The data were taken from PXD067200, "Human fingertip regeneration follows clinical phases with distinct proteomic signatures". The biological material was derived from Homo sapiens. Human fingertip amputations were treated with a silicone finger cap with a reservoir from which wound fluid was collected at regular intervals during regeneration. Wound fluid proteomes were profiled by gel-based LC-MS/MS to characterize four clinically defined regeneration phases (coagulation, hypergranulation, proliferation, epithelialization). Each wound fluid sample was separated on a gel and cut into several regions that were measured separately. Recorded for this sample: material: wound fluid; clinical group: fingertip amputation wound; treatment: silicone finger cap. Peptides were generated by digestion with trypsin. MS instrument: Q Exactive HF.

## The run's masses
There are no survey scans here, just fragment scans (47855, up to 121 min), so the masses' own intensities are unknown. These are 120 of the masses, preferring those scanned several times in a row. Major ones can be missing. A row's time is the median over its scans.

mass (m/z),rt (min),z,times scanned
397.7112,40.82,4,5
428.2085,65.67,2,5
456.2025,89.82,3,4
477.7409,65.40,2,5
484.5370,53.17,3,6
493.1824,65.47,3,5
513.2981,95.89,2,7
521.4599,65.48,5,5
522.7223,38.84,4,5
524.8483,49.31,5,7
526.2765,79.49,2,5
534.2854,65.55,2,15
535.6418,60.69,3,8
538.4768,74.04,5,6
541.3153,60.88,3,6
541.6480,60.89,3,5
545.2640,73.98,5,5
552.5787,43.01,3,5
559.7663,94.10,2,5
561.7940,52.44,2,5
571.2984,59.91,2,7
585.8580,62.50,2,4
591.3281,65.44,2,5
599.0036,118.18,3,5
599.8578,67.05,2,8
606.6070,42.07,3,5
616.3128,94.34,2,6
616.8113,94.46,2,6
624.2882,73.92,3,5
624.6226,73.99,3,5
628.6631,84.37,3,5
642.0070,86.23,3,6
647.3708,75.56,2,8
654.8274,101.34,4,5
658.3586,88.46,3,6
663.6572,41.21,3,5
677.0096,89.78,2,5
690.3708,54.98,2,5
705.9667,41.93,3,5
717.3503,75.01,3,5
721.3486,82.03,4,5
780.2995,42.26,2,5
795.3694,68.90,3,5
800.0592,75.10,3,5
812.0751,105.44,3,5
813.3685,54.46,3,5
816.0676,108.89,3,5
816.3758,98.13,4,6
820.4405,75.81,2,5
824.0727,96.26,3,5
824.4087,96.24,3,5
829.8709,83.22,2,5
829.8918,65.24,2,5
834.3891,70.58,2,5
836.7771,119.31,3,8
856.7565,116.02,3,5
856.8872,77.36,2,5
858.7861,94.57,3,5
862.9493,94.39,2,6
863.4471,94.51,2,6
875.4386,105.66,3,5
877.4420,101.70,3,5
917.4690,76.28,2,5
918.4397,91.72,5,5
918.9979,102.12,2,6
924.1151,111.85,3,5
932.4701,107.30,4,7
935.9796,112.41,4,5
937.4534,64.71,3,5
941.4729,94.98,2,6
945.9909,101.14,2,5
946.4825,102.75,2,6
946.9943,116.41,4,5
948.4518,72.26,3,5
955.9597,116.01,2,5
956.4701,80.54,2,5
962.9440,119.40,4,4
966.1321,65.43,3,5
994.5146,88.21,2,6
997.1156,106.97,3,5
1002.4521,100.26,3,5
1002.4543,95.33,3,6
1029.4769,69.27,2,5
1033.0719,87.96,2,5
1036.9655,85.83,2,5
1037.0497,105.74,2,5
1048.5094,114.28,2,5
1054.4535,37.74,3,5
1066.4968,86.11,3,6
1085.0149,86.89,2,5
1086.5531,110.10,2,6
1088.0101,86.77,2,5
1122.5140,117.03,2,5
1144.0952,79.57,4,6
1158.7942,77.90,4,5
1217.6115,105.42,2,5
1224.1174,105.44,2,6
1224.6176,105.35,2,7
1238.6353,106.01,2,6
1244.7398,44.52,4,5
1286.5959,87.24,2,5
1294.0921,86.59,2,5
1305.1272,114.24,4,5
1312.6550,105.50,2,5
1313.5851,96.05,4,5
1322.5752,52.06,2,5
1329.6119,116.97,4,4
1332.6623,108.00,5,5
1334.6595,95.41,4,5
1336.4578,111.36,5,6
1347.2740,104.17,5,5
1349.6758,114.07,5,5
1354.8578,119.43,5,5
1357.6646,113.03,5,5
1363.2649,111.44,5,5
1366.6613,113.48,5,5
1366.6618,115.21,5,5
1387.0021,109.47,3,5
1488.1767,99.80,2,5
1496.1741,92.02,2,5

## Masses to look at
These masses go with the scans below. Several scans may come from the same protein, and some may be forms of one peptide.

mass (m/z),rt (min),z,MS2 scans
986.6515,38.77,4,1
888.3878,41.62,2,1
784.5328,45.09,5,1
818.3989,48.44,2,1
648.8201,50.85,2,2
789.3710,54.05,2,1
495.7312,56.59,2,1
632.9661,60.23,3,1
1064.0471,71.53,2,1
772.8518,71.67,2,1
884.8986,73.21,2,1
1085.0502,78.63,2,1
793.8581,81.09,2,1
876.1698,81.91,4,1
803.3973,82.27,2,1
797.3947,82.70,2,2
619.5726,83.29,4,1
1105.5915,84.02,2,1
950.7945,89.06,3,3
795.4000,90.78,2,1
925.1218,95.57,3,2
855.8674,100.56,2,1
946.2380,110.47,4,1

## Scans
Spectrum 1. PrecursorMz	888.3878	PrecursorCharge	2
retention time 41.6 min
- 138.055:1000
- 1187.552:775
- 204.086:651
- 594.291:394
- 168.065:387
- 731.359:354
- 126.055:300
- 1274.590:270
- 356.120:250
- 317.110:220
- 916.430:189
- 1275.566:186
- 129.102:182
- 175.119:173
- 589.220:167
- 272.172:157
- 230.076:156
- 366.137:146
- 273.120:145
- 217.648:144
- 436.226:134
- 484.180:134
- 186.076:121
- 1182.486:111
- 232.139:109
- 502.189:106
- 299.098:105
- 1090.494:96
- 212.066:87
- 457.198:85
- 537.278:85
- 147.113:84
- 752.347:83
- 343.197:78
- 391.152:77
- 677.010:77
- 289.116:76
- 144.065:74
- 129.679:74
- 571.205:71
Fragment matches:
y1 +R	175.119
y2 +G	232.139
y4 +GF	436.226
y5 +T	537.278
y6 +G	594.291
y7 +H	731.359
y9 +GQ	916.430
y11 +SS	1090.494
y12 +P	1187.552
y13 +S	1274.590
b3 +(+27.99)-GSG	230.076
b4 +S	317.110
b6 +GQ	502.189
b7 +S	589.220
b13	1182.486
b3-H2O	212.066
b4-H2O	299.098
b5-H2O	356.120
b6-H2O	484.180
b7-H2O	571.205
a4	289.116
internal-SGQ	273.120
Proposed sequence: (+27.99)-GSGSGQSPSSGQHGTGFGR (75%) / GS(+27.99)GSGQSPSSGQHGTGFGR (15%)
The site of the modification is ambiguous.
From: Hornerin (HRNR, Q86YZ3)

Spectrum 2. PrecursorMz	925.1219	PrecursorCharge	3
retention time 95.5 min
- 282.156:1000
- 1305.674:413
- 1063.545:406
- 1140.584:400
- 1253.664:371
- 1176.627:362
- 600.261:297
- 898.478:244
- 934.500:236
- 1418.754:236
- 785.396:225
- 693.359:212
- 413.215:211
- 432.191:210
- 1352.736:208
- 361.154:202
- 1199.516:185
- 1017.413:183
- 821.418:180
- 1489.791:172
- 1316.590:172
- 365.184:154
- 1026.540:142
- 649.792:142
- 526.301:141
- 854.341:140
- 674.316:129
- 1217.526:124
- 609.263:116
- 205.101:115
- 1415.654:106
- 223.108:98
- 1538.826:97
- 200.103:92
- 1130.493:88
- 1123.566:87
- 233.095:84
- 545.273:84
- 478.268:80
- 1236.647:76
Fragment matches: -
Proposed sequence: unidentified

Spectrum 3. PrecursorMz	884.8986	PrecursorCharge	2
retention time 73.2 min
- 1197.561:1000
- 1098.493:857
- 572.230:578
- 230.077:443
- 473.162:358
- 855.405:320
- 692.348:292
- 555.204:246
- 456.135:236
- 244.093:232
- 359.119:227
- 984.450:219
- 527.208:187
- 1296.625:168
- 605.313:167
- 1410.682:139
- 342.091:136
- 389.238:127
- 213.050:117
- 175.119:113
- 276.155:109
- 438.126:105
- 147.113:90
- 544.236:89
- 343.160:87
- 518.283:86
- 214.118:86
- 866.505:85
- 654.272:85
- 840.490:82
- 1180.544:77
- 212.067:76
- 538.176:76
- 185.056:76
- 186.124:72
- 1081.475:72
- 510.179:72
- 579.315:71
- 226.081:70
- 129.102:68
Fragment matches:
y1 +K	147.113
y2 +E	276.155
y3 +L	389.238
y4 +E	518.283
y5 +S	605.313
y6 +S	692.348
y7 +Y	855.405
y8 +E	984.450
y9 +N	1098.493
y10 +V	1197.561
y11 +V	1296.625
y12 +N	1410.682
b2 +DN	230.077
b3 +E	359.119
b4 +N	473.162
b5 +V	572.230
y1-H2O	129.102
y9-NH3	1081.475
y10-NH3	1180.544
b2-H2O	212.067
b2-NH3	213.050
b3-NH3	342.091
b4-NH3	456.135
b5-NH3	555.204
b6-NH3	654.272
a5	544.236
internal-NV-CO	186.124
internal-NV	214.118
internal-NE-H2O	226.081
internal-NE	244.093
internal-ENV	343.160
Proposed sequence: DNENVVNEYSSELEK (99%)
From: Fibrinogen beta chain (FGB, P02675)

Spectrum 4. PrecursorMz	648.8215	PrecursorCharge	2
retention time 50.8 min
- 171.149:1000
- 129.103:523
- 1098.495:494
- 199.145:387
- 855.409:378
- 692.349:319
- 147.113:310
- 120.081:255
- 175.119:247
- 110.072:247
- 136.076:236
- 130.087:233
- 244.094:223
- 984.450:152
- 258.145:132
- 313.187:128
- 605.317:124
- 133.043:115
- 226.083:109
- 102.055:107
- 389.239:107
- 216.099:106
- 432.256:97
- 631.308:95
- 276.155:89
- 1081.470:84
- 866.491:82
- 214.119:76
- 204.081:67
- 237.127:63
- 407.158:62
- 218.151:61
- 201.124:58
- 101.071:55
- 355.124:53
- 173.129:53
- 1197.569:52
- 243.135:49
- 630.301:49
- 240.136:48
Compared with scan 3, this peptide measures about 472.15 Da lighter. Recurring here: scan 3's y2, y3, y5, y6, y7, y8, y9 and y10.
Fragment matches:
y1 +K	147.113
y2 +E	276.155
y3 +L	389.239
y5 +SE	605.317
y6 +S	692.349
y7 +Y	855.409
y8 +E	984.450
y9 +N	1098.495
y10 +V	1197.569
b2 +VV	199.145
b3 +N	313.187
y1-H2O	129.103
y1-NH3	130.087
y2-H2O	258.145
y9-NH3	1081.470
a2	171.149
internal-VN	214.119
internal-NE-CO	216.099
internal-NE-H2O	226.083
internal-EL	243.135
internal-NE	244.094
internal-NEY	407.158
imm(E)	102.055
imm(Y)	136.076
Proposed sequence: VVNEYSSELEK (99%)
From: Fibrinogen beta chain (FGB, P02675)

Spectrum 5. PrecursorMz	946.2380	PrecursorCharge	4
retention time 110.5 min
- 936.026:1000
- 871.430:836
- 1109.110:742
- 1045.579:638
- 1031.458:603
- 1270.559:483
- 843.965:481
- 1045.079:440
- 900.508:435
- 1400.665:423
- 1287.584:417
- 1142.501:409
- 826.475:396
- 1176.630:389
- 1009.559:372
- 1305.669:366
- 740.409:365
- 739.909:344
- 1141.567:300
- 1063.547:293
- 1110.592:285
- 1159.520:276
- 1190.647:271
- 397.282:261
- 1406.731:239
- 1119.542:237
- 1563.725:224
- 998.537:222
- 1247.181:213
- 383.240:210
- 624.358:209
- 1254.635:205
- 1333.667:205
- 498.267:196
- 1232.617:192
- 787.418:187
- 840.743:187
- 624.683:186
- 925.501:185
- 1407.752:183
Fragment matches:
y17++	1045.079
y18++ +Q	1109.110
y19++ +Y	1190.647
b10	1159.520
b12 +IQ	1400.665
b13 +Y	1563.725
y7-NH3	826.475
b10-NH3	1142.501
y17++ iso1	1045.579
Proposed sequence: M(+15.99)TQNDSQLQPIQYQYQDNIKELELEVINLQK via the M+2 peak (40%)
From: Chromosome-associated kinesin KIF4A (KIF4A, O95239), if the peptide is right

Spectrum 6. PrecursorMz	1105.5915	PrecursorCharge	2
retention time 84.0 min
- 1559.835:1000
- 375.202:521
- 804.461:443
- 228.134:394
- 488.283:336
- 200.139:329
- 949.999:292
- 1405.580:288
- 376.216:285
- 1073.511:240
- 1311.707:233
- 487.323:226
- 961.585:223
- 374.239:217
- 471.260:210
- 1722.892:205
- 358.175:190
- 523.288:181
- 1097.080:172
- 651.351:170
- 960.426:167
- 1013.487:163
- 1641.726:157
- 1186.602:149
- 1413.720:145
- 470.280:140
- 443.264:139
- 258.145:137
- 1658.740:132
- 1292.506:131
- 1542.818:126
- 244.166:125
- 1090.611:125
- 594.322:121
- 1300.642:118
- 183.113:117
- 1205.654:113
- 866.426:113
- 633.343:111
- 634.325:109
Fragment matches:
y3 +NIK	374.239
y4 +L	487.323
y8	961.585
y9 +E	1090.611
y10 +D	1205.654
y13 +PEK	1559.835
y14 +Y	1722.892
b2 +QV	228.134
b3 +F	375.202
b4 +L	488.283
b5 +Y	651.351
y10-H2O++	594.322
y13-NH3	1542.818
b3-NH3	358.175
b4-H2O	470.280
b4-NH3	471.260
b5-H2O	633.343
b5-NH3	634.325
a2	200.139
precursor-NH3++	1097.080
internal-EK	258.145
Proposed sequence: QVFLYPEKDEPTYILNIK (99%)
From: Apolipoprotein B-100 (APOB, P04114)
Further peaks fit a co-eluting peptide: GDTFSC(+57.02)MVGHEALPLAFTQK/2 at m/z 1105.02, with y3 376.216, y4 523.288, y7 804.461, b12 1292.506, y12 1311.707, b13 1405.580

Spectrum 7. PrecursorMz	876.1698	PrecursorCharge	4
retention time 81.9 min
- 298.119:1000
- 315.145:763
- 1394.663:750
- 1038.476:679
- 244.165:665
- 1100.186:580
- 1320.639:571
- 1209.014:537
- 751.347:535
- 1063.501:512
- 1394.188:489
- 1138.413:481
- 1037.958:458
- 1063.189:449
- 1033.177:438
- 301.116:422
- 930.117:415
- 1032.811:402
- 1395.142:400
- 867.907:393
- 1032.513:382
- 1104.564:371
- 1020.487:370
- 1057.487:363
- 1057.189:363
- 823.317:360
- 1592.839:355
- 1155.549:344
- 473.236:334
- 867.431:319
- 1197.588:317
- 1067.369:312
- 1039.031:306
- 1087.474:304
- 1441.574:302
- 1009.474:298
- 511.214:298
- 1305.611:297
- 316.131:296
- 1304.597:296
Fragment matches: -
Proposed sequence: no confident match

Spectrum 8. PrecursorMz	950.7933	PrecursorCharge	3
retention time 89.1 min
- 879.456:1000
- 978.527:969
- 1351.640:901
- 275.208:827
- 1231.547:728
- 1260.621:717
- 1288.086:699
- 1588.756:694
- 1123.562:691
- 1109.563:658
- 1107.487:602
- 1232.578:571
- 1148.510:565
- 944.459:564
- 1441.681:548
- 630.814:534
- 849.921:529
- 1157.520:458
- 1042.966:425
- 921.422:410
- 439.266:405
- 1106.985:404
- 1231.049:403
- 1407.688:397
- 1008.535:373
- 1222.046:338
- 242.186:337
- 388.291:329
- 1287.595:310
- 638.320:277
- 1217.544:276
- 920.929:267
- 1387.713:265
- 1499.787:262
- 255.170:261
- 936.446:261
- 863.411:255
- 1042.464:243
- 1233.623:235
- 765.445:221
Fragment matches: -
Proposed sequence: no reliable match

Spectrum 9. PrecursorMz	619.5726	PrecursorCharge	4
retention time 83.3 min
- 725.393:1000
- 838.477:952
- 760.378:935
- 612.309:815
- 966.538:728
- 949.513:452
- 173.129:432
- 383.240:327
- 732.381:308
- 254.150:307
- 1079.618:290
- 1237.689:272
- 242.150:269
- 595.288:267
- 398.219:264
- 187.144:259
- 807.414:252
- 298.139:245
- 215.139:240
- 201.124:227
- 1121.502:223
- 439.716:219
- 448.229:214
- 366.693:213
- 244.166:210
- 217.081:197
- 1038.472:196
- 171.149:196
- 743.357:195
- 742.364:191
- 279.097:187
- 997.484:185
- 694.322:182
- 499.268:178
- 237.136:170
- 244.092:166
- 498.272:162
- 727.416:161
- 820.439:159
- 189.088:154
Fragment matches:
y3 +HVK	383.240
y4 +D	498.272
y5 +N	612.309
y6 +I	725.393
y7 +L	838.477
y8 +Q	966.538
y9 +I	1079.618
y11 +GT	1237.689
b3 +LFH	398.219
b4 +T	499.268
b6 +NF	760.378
b8 +YD	1038.472
y8-NH3	949.513
b6-H2O	742.364
b6-NH3	743.357
b9-H2O	1121.502
a6	732.381
internal-TV-CO	173.129
internal-TI-CO	187.144
internal-DT-CO	189.088
internal-TV	201.124
internal-TI	215.139
internal-DT	217.081
internal-HV	237.136
internal-IQ	242.150
internal-YD	279.097
Proposed sequence: LFHTNFYDTVGTIQLINDHVK (99%)
From: Kallistatin (SERPINA4, P29622)

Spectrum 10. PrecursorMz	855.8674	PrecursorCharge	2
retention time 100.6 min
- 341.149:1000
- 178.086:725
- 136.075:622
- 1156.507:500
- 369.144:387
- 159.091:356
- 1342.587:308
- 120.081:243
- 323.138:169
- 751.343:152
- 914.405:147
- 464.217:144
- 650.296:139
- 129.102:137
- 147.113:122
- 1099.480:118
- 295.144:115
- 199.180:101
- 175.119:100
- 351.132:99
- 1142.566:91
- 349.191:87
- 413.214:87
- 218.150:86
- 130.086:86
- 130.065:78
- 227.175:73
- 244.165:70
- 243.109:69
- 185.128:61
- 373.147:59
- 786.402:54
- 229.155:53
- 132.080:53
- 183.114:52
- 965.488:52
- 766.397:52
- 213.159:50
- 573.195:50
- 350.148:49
Fragment matches:
y1 +K	147.113
y2 +A	218.150
y3 +M	349.191
y4 +D	464.217
y5 +W	650.296
y6 +T	751.343
y7 +Y	914.405
y9 +GQ	1099.480
y10 +G	1156.507
y11 +W	1342.587
b2 +(+42.01)-YY	369.144
y1-H2O	129.102
y1-NH3	130.086
b2-H2O	351.132
a1	178.086
a2	341.149
internal-GGQ	243.109
internal-YW	350.148
imm(Y)	136.075
imm(W)	159.091
Proposed sequence: (+42.01)-YYWGGQYTWDMAK (80%)
From: Fibrinogen beta chain (FGB, P02675), if the peptide is right

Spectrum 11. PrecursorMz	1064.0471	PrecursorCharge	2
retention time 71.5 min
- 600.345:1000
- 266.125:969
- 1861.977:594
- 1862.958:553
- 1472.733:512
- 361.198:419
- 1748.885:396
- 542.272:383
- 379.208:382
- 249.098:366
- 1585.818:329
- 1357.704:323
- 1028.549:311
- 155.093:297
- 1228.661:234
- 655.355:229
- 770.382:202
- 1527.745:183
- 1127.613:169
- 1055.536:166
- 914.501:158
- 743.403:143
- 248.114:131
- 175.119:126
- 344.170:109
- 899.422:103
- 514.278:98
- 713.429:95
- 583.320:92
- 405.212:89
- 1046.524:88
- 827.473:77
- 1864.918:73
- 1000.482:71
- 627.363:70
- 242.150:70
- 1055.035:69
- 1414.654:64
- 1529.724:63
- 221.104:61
Fragment matches:
y1 +R	175.119
y5	600.345
y6 +I	713.429
y7 +N	827.473
y8 +S	914.501
y9 +N	1028.549
y10 +V	1127.613
y11 +T	1228.661
y12 +E	1357.704
y13 +D	1472.733
y14 +I	1585.818
y15 +Y	1748.885
y16 +L	1861.977
b2 +HQ	266.125
b3 +L	379.208
b4 +Y	542.272
b5 +I	655.355
b6 +D	770.382
b7 +E	899.422
b12	1414.654
b13 +I	1527.745
y5-NH3	583.320
b2-H2O	248.114
b2-NH3	249.098
b3-H2O	361.198
a4	514.278
a5	627.363
precursor-H2O++	1055.035
precursor-NH3++	1055.536
internal-QL	242.150
internal-QLY	405.212
Proposed sequence: HQLYIDETVNSNIPTNLR (99%)
From: Fibrinogen beta chain (FGB, P02675)

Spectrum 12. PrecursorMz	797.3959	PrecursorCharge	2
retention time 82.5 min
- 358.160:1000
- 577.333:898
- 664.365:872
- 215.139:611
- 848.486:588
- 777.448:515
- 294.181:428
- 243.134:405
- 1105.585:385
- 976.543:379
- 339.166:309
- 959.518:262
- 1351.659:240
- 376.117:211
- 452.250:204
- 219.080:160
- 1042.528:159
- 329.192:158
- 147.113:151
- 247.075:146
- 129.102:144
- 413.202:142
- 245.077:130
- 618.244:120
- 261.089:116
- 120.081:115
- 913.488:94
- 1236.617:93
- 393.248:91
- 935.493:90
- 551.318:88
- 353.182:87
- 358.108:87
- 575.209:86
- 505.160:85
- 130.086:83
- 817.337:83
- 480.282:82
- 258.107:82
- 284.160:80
Fragment matches:
y1 +K	147.113
y2 +F	294.181
y3 +V	393.248
y4 +S	480.282
y5 +P	577.333
y6 +S	664.365
y7 +L	777.448
y8 +A	848.486
y9 +Q	976.543
y10 +E	1105.585
y11 +M	1236.617
y12 +D	1351.659
b2 +LE	243.134
b3 +D	358.160
b5 +ME	618.244
b7 +QA	817.337
y1-H2O	129.102
y1-NH3	130.086
y9-NH3	959.518
a2	215.139
internal-DM-CO	219.080
internal-ED	245.077
internal-DM	247.075
internal-EQ	258.107
internal-ME	261.089
internal-PSV	284.160
internal-EDM-H2O	358.108
internal-EDM	376.117
internal-EDME	505.160
imm(F)	120.081
Proposed sequence: LEDMEQALSPSVFK (99%)
From: Plasma protease C1 inhibitor (SERPING1, P05155)

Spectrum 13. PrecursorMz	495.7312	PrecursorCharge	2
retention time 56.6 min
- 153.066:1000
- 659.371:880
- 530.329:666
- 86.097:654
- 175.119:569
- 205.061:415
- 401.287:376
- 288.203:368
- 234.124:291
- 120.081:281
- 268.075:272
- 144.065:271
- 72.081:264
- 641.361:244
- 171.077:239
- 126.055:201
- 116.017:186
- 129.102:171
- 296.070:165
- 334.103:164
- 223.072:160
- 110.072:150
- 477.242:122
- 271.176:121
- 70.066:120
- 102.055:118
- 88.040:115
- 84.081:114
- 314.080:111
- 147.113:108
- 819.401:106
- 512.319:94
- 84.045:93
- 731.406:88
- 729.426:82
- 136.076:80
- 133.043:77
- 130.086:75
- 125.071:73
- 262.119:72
Fragment matches:
y1 +R	175.119
y2 +I	288.203
y3 +I	401.287
y4 +E	530.329
y5 +E	659.371
y6 +C(+57.02)	819.401
y2-NH3	271.176
y4-H2O	512.319
y5-H2O	641.361
b2-H2O	314.080
a1	144.065
imm(E-H2O)	84.045
imm(L/I)	86.097
imm(E)	102.055
imm(C(cam))	133.043
Proposed sequence: (+42.01)-EC(+57.02)EEIIR (90%)
From: Fibrinogen beta chain (FGB, P02675)

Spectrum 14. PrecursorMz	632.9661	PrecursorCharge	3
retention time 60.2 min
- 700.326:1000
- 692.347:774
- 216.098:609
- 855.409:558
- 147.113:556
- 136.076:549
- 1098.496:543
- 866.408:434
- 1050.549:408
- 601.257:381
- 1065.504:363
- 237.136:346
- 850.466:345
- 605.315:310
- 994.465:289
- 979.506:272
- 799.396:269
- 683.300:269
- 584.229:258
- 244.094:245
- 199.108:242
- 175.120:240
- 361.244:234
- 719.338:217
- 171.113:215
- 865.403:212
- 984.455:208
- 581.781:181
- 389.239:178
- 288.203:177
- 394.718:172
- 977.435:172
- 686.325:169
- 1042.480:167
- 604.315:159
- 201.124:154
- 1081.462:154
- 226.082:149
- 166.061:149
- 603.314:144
Compared with scan 3, the neutral mass is about 128.09 Da heavier. The peaks in common include that scan's y1, y3, y5, y6, y7, y8 and y9. Shifted by that mass: scan 3's b4 to 601.257 (b5 here), b5 to 700.326 (b6 here).
Fragment matches:
y1 +K	147.113
y3 +LE	389.239
y5 +SE	605.315
y6 +S	692.347
y7 +Y	855.409
y8 +E	984.455
y9 +N	1098.496
b5	601.257
b6 +V	700.326
b7 +V	799.396
b9 +NE	1042.480
y9-NH3	1081.462
b5-NH3	584.229
b6-NH3	683.300
internal-NE-CO	216.098
internal-NE-H2O	226.082
internal-NE	244.094
imm(Y)	136.076
Proposed sequence: KDNENVVNEYSSELEK (99%)
From: Fibrinogen beta chain (FGB, P02675)

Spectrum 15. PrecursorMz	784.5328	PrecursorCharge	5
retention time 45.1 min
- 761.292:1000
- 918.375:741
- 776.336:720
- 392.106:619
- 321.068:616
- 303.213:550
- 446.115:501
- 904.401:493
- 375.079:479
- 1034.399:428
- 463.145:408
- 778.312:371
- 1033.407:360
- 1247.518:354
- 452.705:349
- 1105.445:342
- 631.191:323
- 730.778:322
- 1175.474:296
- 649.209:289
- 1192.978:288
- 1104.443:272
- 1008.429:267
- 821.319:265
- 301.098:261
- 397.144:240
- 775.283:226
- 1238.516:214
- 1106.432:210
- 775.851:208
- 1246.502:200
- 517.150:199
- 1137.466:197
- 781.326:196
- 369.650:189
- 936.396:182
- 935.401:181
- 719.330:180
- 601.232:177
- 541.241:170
Fragment matches: -
Proposed sequence: not identified

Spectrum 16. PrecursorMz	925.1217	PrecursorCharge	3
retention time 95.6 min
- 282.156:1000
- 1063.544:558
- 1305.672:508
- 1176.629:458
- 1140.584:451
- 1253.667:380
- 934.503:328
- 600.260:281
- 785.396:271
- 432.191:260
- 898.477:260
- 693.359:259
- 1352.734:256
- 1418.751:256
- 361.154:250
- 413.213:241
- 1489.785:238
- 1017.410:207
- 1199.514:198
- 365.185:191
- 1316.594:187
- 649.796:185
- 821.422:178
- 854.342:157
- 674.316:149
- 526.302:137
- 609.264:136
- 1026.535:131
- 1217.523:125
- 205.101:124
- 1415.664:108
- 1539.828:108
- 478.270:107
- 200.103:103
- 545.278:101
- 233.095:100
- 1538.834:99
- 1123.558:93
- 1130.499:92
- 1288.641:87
Fragment matches: -
Proposed sequence: unassigned

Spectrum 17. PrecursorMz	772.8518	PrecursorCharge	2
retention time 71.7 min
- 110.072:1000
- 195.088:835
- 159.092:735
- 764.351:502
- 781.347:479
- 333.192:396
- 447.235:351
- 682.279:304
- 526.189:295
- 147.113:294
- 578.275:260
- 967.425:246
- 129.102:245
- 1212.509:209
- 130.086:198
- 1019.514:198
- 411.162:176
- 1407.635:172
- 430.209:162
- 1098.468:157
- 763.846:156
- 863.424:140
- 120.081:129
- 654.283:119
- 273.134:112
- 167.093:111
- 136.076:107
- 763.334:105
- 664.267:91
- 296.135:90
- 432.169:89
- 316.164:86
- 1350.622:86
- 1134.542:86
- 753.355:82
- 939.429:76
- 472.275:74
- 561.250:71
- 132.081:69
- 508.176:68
Fragment matches:
y1 +K	147.113
y2 +W	333.192
y3 +N	447.235
y4 +M	578.275
y5 +W	764.351
y6 +V	863.424
y8 +GV	1019.514
y9 +D	1134.542
y11 +TD	1350.622
y12 +G	1407.635
b2 +HG	195.088
b3 +T	296.135
b4 +D	411.162
b5 +D	526.189
b7 +GV	682.279
b8 +V	781.347
b9 +W	967.425
b10 +M	1098.468
b11 +N	1212.509
y1-H2O	129.102
y1-NH3	130.086
y2-NH3	316.164
y3-NH3	430.209
y4-NH3	561.250
b5-H2O	508.176
b7-H2O	664.267
b8-H2O	763.334
a2	167.093
a7	654.283
a8	753.355
a9	939.429
precursor-H2O++	763.846
internal-WMN	432.169
imm(H)	110.072
imm(W)	159.092
Proposed sequence: HGTDDGVVWMNWK (99%)
From: Fibrinogen beta chain (FGB, P02675)

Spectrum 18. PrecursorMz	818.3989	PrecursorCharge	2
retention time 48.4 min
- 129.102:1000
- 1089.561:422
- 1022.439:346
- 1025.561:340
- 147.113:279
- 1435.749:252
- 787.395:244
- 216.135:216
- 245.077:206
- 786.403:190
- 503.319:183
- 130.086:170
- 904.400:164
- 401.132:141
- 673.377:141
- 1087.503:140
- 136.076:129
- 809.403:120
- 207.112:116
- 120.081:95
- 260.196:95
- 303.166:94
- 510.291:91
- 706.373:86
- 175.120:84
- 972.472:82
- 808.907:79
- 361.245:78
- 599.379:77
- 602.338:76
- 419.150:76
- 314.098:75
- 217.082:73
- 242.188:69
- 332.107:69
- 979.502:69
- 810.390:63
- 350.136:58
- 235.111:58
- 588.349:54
Fragment matches:
y1 +K	147.113
y2 +L	260.196
y3 +T	361.245
y5 +AA	503.319
y10	1089.561
b2 +DE	245.077
b3 +S	332.107
y1-H2O	129.102
y1-NH3	130.086
y2-H2O	242.188
y10-CH4SO	1025.561
b3-H2O	314.098
b4-H2O	401.132
a2	217.082
precursor-CH4SO++	786.403
internal-SSK	303.166
Proposed sequence: DESSKPNM(+15.99)IDAATLK (95%)
From: Fibrinogen gamma chain (FGG, P02679)

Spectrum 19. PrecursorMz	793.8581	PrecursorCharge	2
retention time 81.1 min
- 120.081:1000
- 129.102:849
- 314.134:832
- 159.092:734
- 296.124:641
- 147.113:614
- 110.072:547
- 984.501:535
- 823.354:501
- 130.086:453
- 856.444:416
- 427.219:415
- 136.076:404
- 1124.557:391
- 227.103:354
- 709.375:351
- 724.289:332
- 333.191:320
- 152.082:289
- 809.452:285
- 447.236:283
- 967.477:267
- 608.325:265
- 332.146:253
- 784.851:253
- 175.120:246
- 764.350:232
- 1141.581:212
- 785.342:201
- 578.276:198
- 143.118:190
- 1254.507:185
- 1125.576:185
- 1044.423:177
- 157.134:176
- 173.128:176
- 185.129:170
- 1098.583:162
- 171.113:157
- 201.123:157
Compared with scan 17, the neutral mass is about 42.01 Da heavier. The peaks in common include that scan's y1, y2, y3, y4 and y5. Moved by the same mass: scan 17's b7 to 724.289, b8 to 823.354, b11 to 1254.507.
Fragment matches:
y1 +K	147.113
y2 +W	333.191
y3 +N	447.236
y4 +M	578.276
y5 +W	764.350
b7	724.289
b8 +V	823.354
b11 +WMN	1254.507
y1-H2O	129.102
y1-NH3	130.086
a1	152.082
precursor-H2O++	784.851
precursor-NH3++	785.342
imm(H)	110.072
imm(W)	159.092
Proposed sequence: (+42.01)-HGTDDGVVWMNWK (60%)
From: Fibrinogen beta chain (FGB, P02675), if the peptide is right

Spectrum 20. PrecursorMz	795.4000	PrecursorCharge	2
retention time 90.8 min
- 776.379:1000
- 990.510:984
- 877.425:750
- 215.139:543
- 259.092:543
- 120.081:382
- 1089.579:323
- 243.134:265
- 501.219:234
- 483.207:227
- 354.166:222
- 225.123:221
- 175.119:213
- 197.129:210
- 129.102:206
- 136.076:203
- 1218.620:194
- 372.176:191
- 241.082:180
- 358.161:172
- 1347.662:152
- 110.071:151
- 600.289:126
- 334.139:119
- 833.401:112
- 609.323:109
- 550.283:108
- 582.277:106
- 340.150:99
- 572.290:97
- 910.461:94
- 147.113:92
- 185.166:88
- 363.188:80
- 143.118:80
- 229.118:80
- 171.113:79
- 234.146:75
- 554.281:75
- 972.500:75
Fragment matches:
y1 +R	175.119
y4 +MLM	550.283
y6 +PE	776.379
y7 +T	877.425
y8 +L	990.510
y9 +V	1089.579
y10 +E	1218.620
y11 +E	1347.662
b2 +EI	243.134
b3 +E	372.176
b4 +E	501.219
b5 +V	600.289
y8-H2O	972.500
b2-H2O	225.123
b3-H2O	354.166
b4-H2O	483.207
b5-H2O	582.277
a2	215.139
a5	572.290
internal-EV	229.118
internal-EE-H2O	241.082
internal-EE	259.092
internal-EEV-H2O	340.150
internal-EEV	358.161
Proposed sequence: EIEEVLTPEMLMR (99%)
From: Kallistatin (SERPINA4, P29622)

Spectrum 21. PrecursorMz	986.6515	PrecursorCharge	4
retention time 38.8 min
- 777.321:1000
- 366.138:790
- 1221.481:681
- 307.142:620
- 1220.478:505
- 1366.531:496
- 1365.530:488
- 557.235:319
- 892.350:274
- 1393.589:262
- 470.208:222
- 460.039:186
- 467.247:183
Fragment matches:
y2 +C(+57.02)K	307.142
y3 +Y	470.208
y4 +S	557.235
y6 +GY	777.321
y7 +D	892.350
y11	1221.481
y13 +GS	1365.530
b13	1220.478
y13 iso1	1366.531
Proposed sequence: HGSGSGQSSSYGQHGSGSGQSSGYSQHGSGSGQDGYSYC(+57.02)K via the M+2 peak (60%)
From: Hornerin (HRNR, Q86YZ3), if the peptide is right

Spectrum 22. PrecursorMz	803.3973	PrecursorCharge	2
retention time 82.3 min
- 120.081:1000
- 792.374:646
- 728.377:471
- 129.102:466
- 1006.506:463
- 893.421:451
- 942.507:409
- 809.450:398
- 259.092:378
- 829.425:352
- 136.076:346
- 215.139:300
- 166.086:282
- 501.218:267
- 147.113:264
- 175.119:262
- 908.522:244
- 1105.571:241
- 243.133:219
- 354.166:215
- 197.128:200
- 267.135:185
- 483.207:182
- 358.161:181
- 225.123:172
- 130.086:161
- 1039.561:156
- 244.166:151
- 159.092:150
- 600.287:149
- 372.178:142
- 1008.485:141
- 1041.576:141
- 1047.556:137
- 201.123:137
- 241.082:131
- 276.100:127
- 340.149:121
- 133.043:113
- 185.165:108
Against scan 20, this peptide measures about 15.99 Da heavier. Recurring here: that scan's b2, b3, b4, b5 and y1. Shifted by that mass: scan 20's y6 to 792.374, y7 to 893.421, y8 to 1006.506, y9 to 1105.571.
Fragment matches:
y1 +R	175.119
y6	792.374
y7 +T	893.421
y8 +L	1006.506
y9 +V	1105.571
b2 +EI	243.133
b3 +E	372.178
b4 +E	501.218
b5 +V	600.287
y6-CH4SO	728.377
y7-CH4SO	829.425
y8-CH4SO	942.507
y9-CH4SO	1041.576
b2-H2O	225.123
b3-H2O	354.166
b4-H2O	483.207
a2	215.139
internal-EEV-H2O	340.149
internal-EEV	358.161
Proposed sequence: EIEEVLTPEM(+15.99)LMR (55%) / EIEEVLTPEMLM(+15.99)R (45%)
The site of the modification is ambiguous.
From: Kallistatin (SERPINA4, P29622)

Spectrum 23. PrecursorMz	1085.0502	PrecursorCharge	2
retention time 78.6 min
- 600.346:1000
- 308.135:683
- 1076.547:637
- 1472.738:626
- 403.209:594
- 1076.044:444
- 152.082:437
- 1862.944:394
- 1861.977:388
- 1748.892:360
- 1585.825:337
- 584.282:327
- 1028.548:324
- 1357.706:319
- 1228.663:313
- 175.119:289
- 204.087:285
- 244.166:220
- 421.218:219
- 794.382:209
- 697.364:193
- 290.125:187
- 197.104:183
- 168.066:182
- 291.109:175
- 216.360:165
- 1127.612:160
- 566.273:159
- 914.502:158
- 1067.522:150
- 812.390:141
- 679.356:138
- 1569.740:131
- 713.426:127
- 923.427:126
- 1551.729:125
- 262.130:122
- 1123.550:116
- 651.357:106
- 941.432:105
Relative to scan 11, this peptide measures about 42.01 Da heavier. Shared peaks include scan 11's y9, y10, y11, y12, y13, y14, y15 and y16. Shifted by that mass: that scan's b2 to 308.135, b3 to 421.218, b4 to 584.282, b5 to 697.364, b6 to 812.390.
Fragment matches:
y1 +R	175.119
y5	600.346
y6 +I	713.426
y8 +SN	914.502
y9 +N	1028.548
y10 +V	1127.612
y11 +T	1228.663
y12 +E	1357.706
y12++	679.356
y13 +D	1472.738
y14 +I	1585.825
y15 +Y	1748.892
y16 +L	1861.977
b2 +(+42.01)-HQ	308.135
b3 +L	421.218
b4 +Y	584.282
b5 +I	697.364
b6 +D	812.390
b7 +E	941.432
b13	1569.740
b2-H2O	290.125
b2-NH3	291.109
b3-H2O	403.209
b4-H2O	566.273
b6-H2O	794.382
b7-H2O	923.427
b9-H2O	1123.550
b13-H2O	1551.729
a1	152.082
precursor-H2O++	1076.044
precursor-NH3++	1076.547
Proposed sequence: (+42.01)-HQLYIDETVNSNIPTNLR (75%)
From: Fibrinogen beta chain (FGB, P02675), if the peptide is right

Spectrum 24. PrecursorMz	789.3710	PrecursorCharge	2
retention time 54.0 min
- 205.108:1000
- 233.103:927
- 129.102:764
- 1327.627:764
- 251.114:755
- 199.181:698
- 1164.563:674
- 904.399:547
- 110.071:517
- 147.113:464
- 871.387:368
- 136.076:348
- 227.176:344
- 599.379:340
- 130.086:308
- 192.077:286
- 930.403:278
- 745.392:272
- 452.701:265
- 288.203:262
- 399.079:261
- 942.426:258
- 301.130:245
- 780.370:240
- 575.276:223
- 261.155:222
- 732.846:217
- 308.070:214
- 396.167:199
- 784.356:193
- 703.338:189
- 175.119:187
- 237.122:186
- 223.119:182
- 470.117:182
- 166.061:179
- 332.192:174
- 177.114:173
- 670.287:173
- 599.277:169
Fragment matches:
y1 +K	147.113
y2 +N	261.155
y3 +A	332.192
y5 +NE	575.276
y6 +Q	703.338
y11	1164.563
y12 +Y	1327.627
y13++ +H	732.846
b2 +(+42.01)-AH	251.114
y1-H2O	129.102
y1-NH3	130.086
b2-H2O	233.103
b3-H2O	396.167
a2	223.119
precursor-H2O++	780.370
internal-HY	301.130
imm(H)	110.071
imm(Y)	136.076
Proposed sequence: (+42.01)-AHYGGFTVQNEANK (70%)
From: Fibrinogen beta chain (FGB, P02675), if the peptide is right

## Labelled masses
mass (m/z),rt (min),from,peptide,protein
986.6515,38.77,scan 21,HGSGSGQSSSYGQHGSGSGQSSGYSQHGSGSGQDGYSYC(+57.02)K via the M+2 peak (uncertain),"HRNR, if the peptide is right"
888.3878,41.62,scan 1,(+27.99)-GSGSGQSPSSGQHGTGFGR (site uncertain),HRNR
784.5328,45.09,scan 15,unknown,-
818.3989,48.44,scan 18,DESSKPNM(+15.99)IDAATLK,FGG
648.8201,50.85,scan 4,VVNEYSSELEK,FGB
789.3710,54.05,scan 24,(+42.01)-AHYGGFTVQNEANK (uncertain),"FGB, if the peptide is right"
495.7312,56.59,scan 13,(+42.01)-EC(+57.02)EEIIR,FGB
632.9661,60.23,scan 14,KDNENVVNEYSSELEK,FGB
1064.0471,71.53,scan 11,HQLYIDETVNSNIPTNLR,FGB
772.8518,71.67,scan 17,HGTDDGVVWMNWK,FGB
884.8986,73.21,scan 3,DNENVVNEYSSELEK,FGB
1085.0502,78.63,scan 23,(+42.01)-HQLYIDETVNSNIPTNLR (uncertain),"FGB, if the peptide is right"
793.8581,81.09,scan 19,(+42.01)-HGTDDGVVWMNWK (uncertain),"FGB, if the peptide is right"
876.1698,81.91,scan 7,unknown,-
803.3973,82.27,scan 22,EIEEVLTPEM(+15.99)LMR (site uncertain),SERPINA4
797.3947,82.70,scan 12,LEDMEQALSPSVFK,SERPING1
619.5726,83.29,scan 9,LFHTNFYDTVGTIQLINDHVK,SERPINA4
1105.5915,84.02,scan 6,QVFLYPEKDEPTYILNIK,APOB
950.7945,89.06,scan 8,unknown,-
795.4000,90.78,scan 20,EIEEVLTPEMLMR,SERPINA4
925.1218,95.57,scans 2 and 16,unknown,-
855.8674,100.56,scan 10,(+42.01)-YYWGGQYTWDMAK (uncertain),"FGB, if the peptide is right"
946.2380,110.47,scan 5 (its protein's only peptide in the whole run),M(+15.99)TQNDSQLQPIQYQYQDNIKELELEVINLQK via the M+2 peak (only a guess),"KIF4A, if the peptide is right (rests on one peptide)"

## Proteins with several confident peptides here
- Scans 3, 4, 11, 13, 14 and 17: 6 peptides of Fibrinogen beta chain (FGB, P02675). These scans cover residues 163-196, 240-246 and 459-471 of its 491 residues. Scans 10, 19, 23 and 24 may belong here too.
- Scans 9, 20 and 22: 2 peptides of Kallistatin (SERPINA4, P29622). These scans cover residues 167-187 and 288-300 of its 427 residues.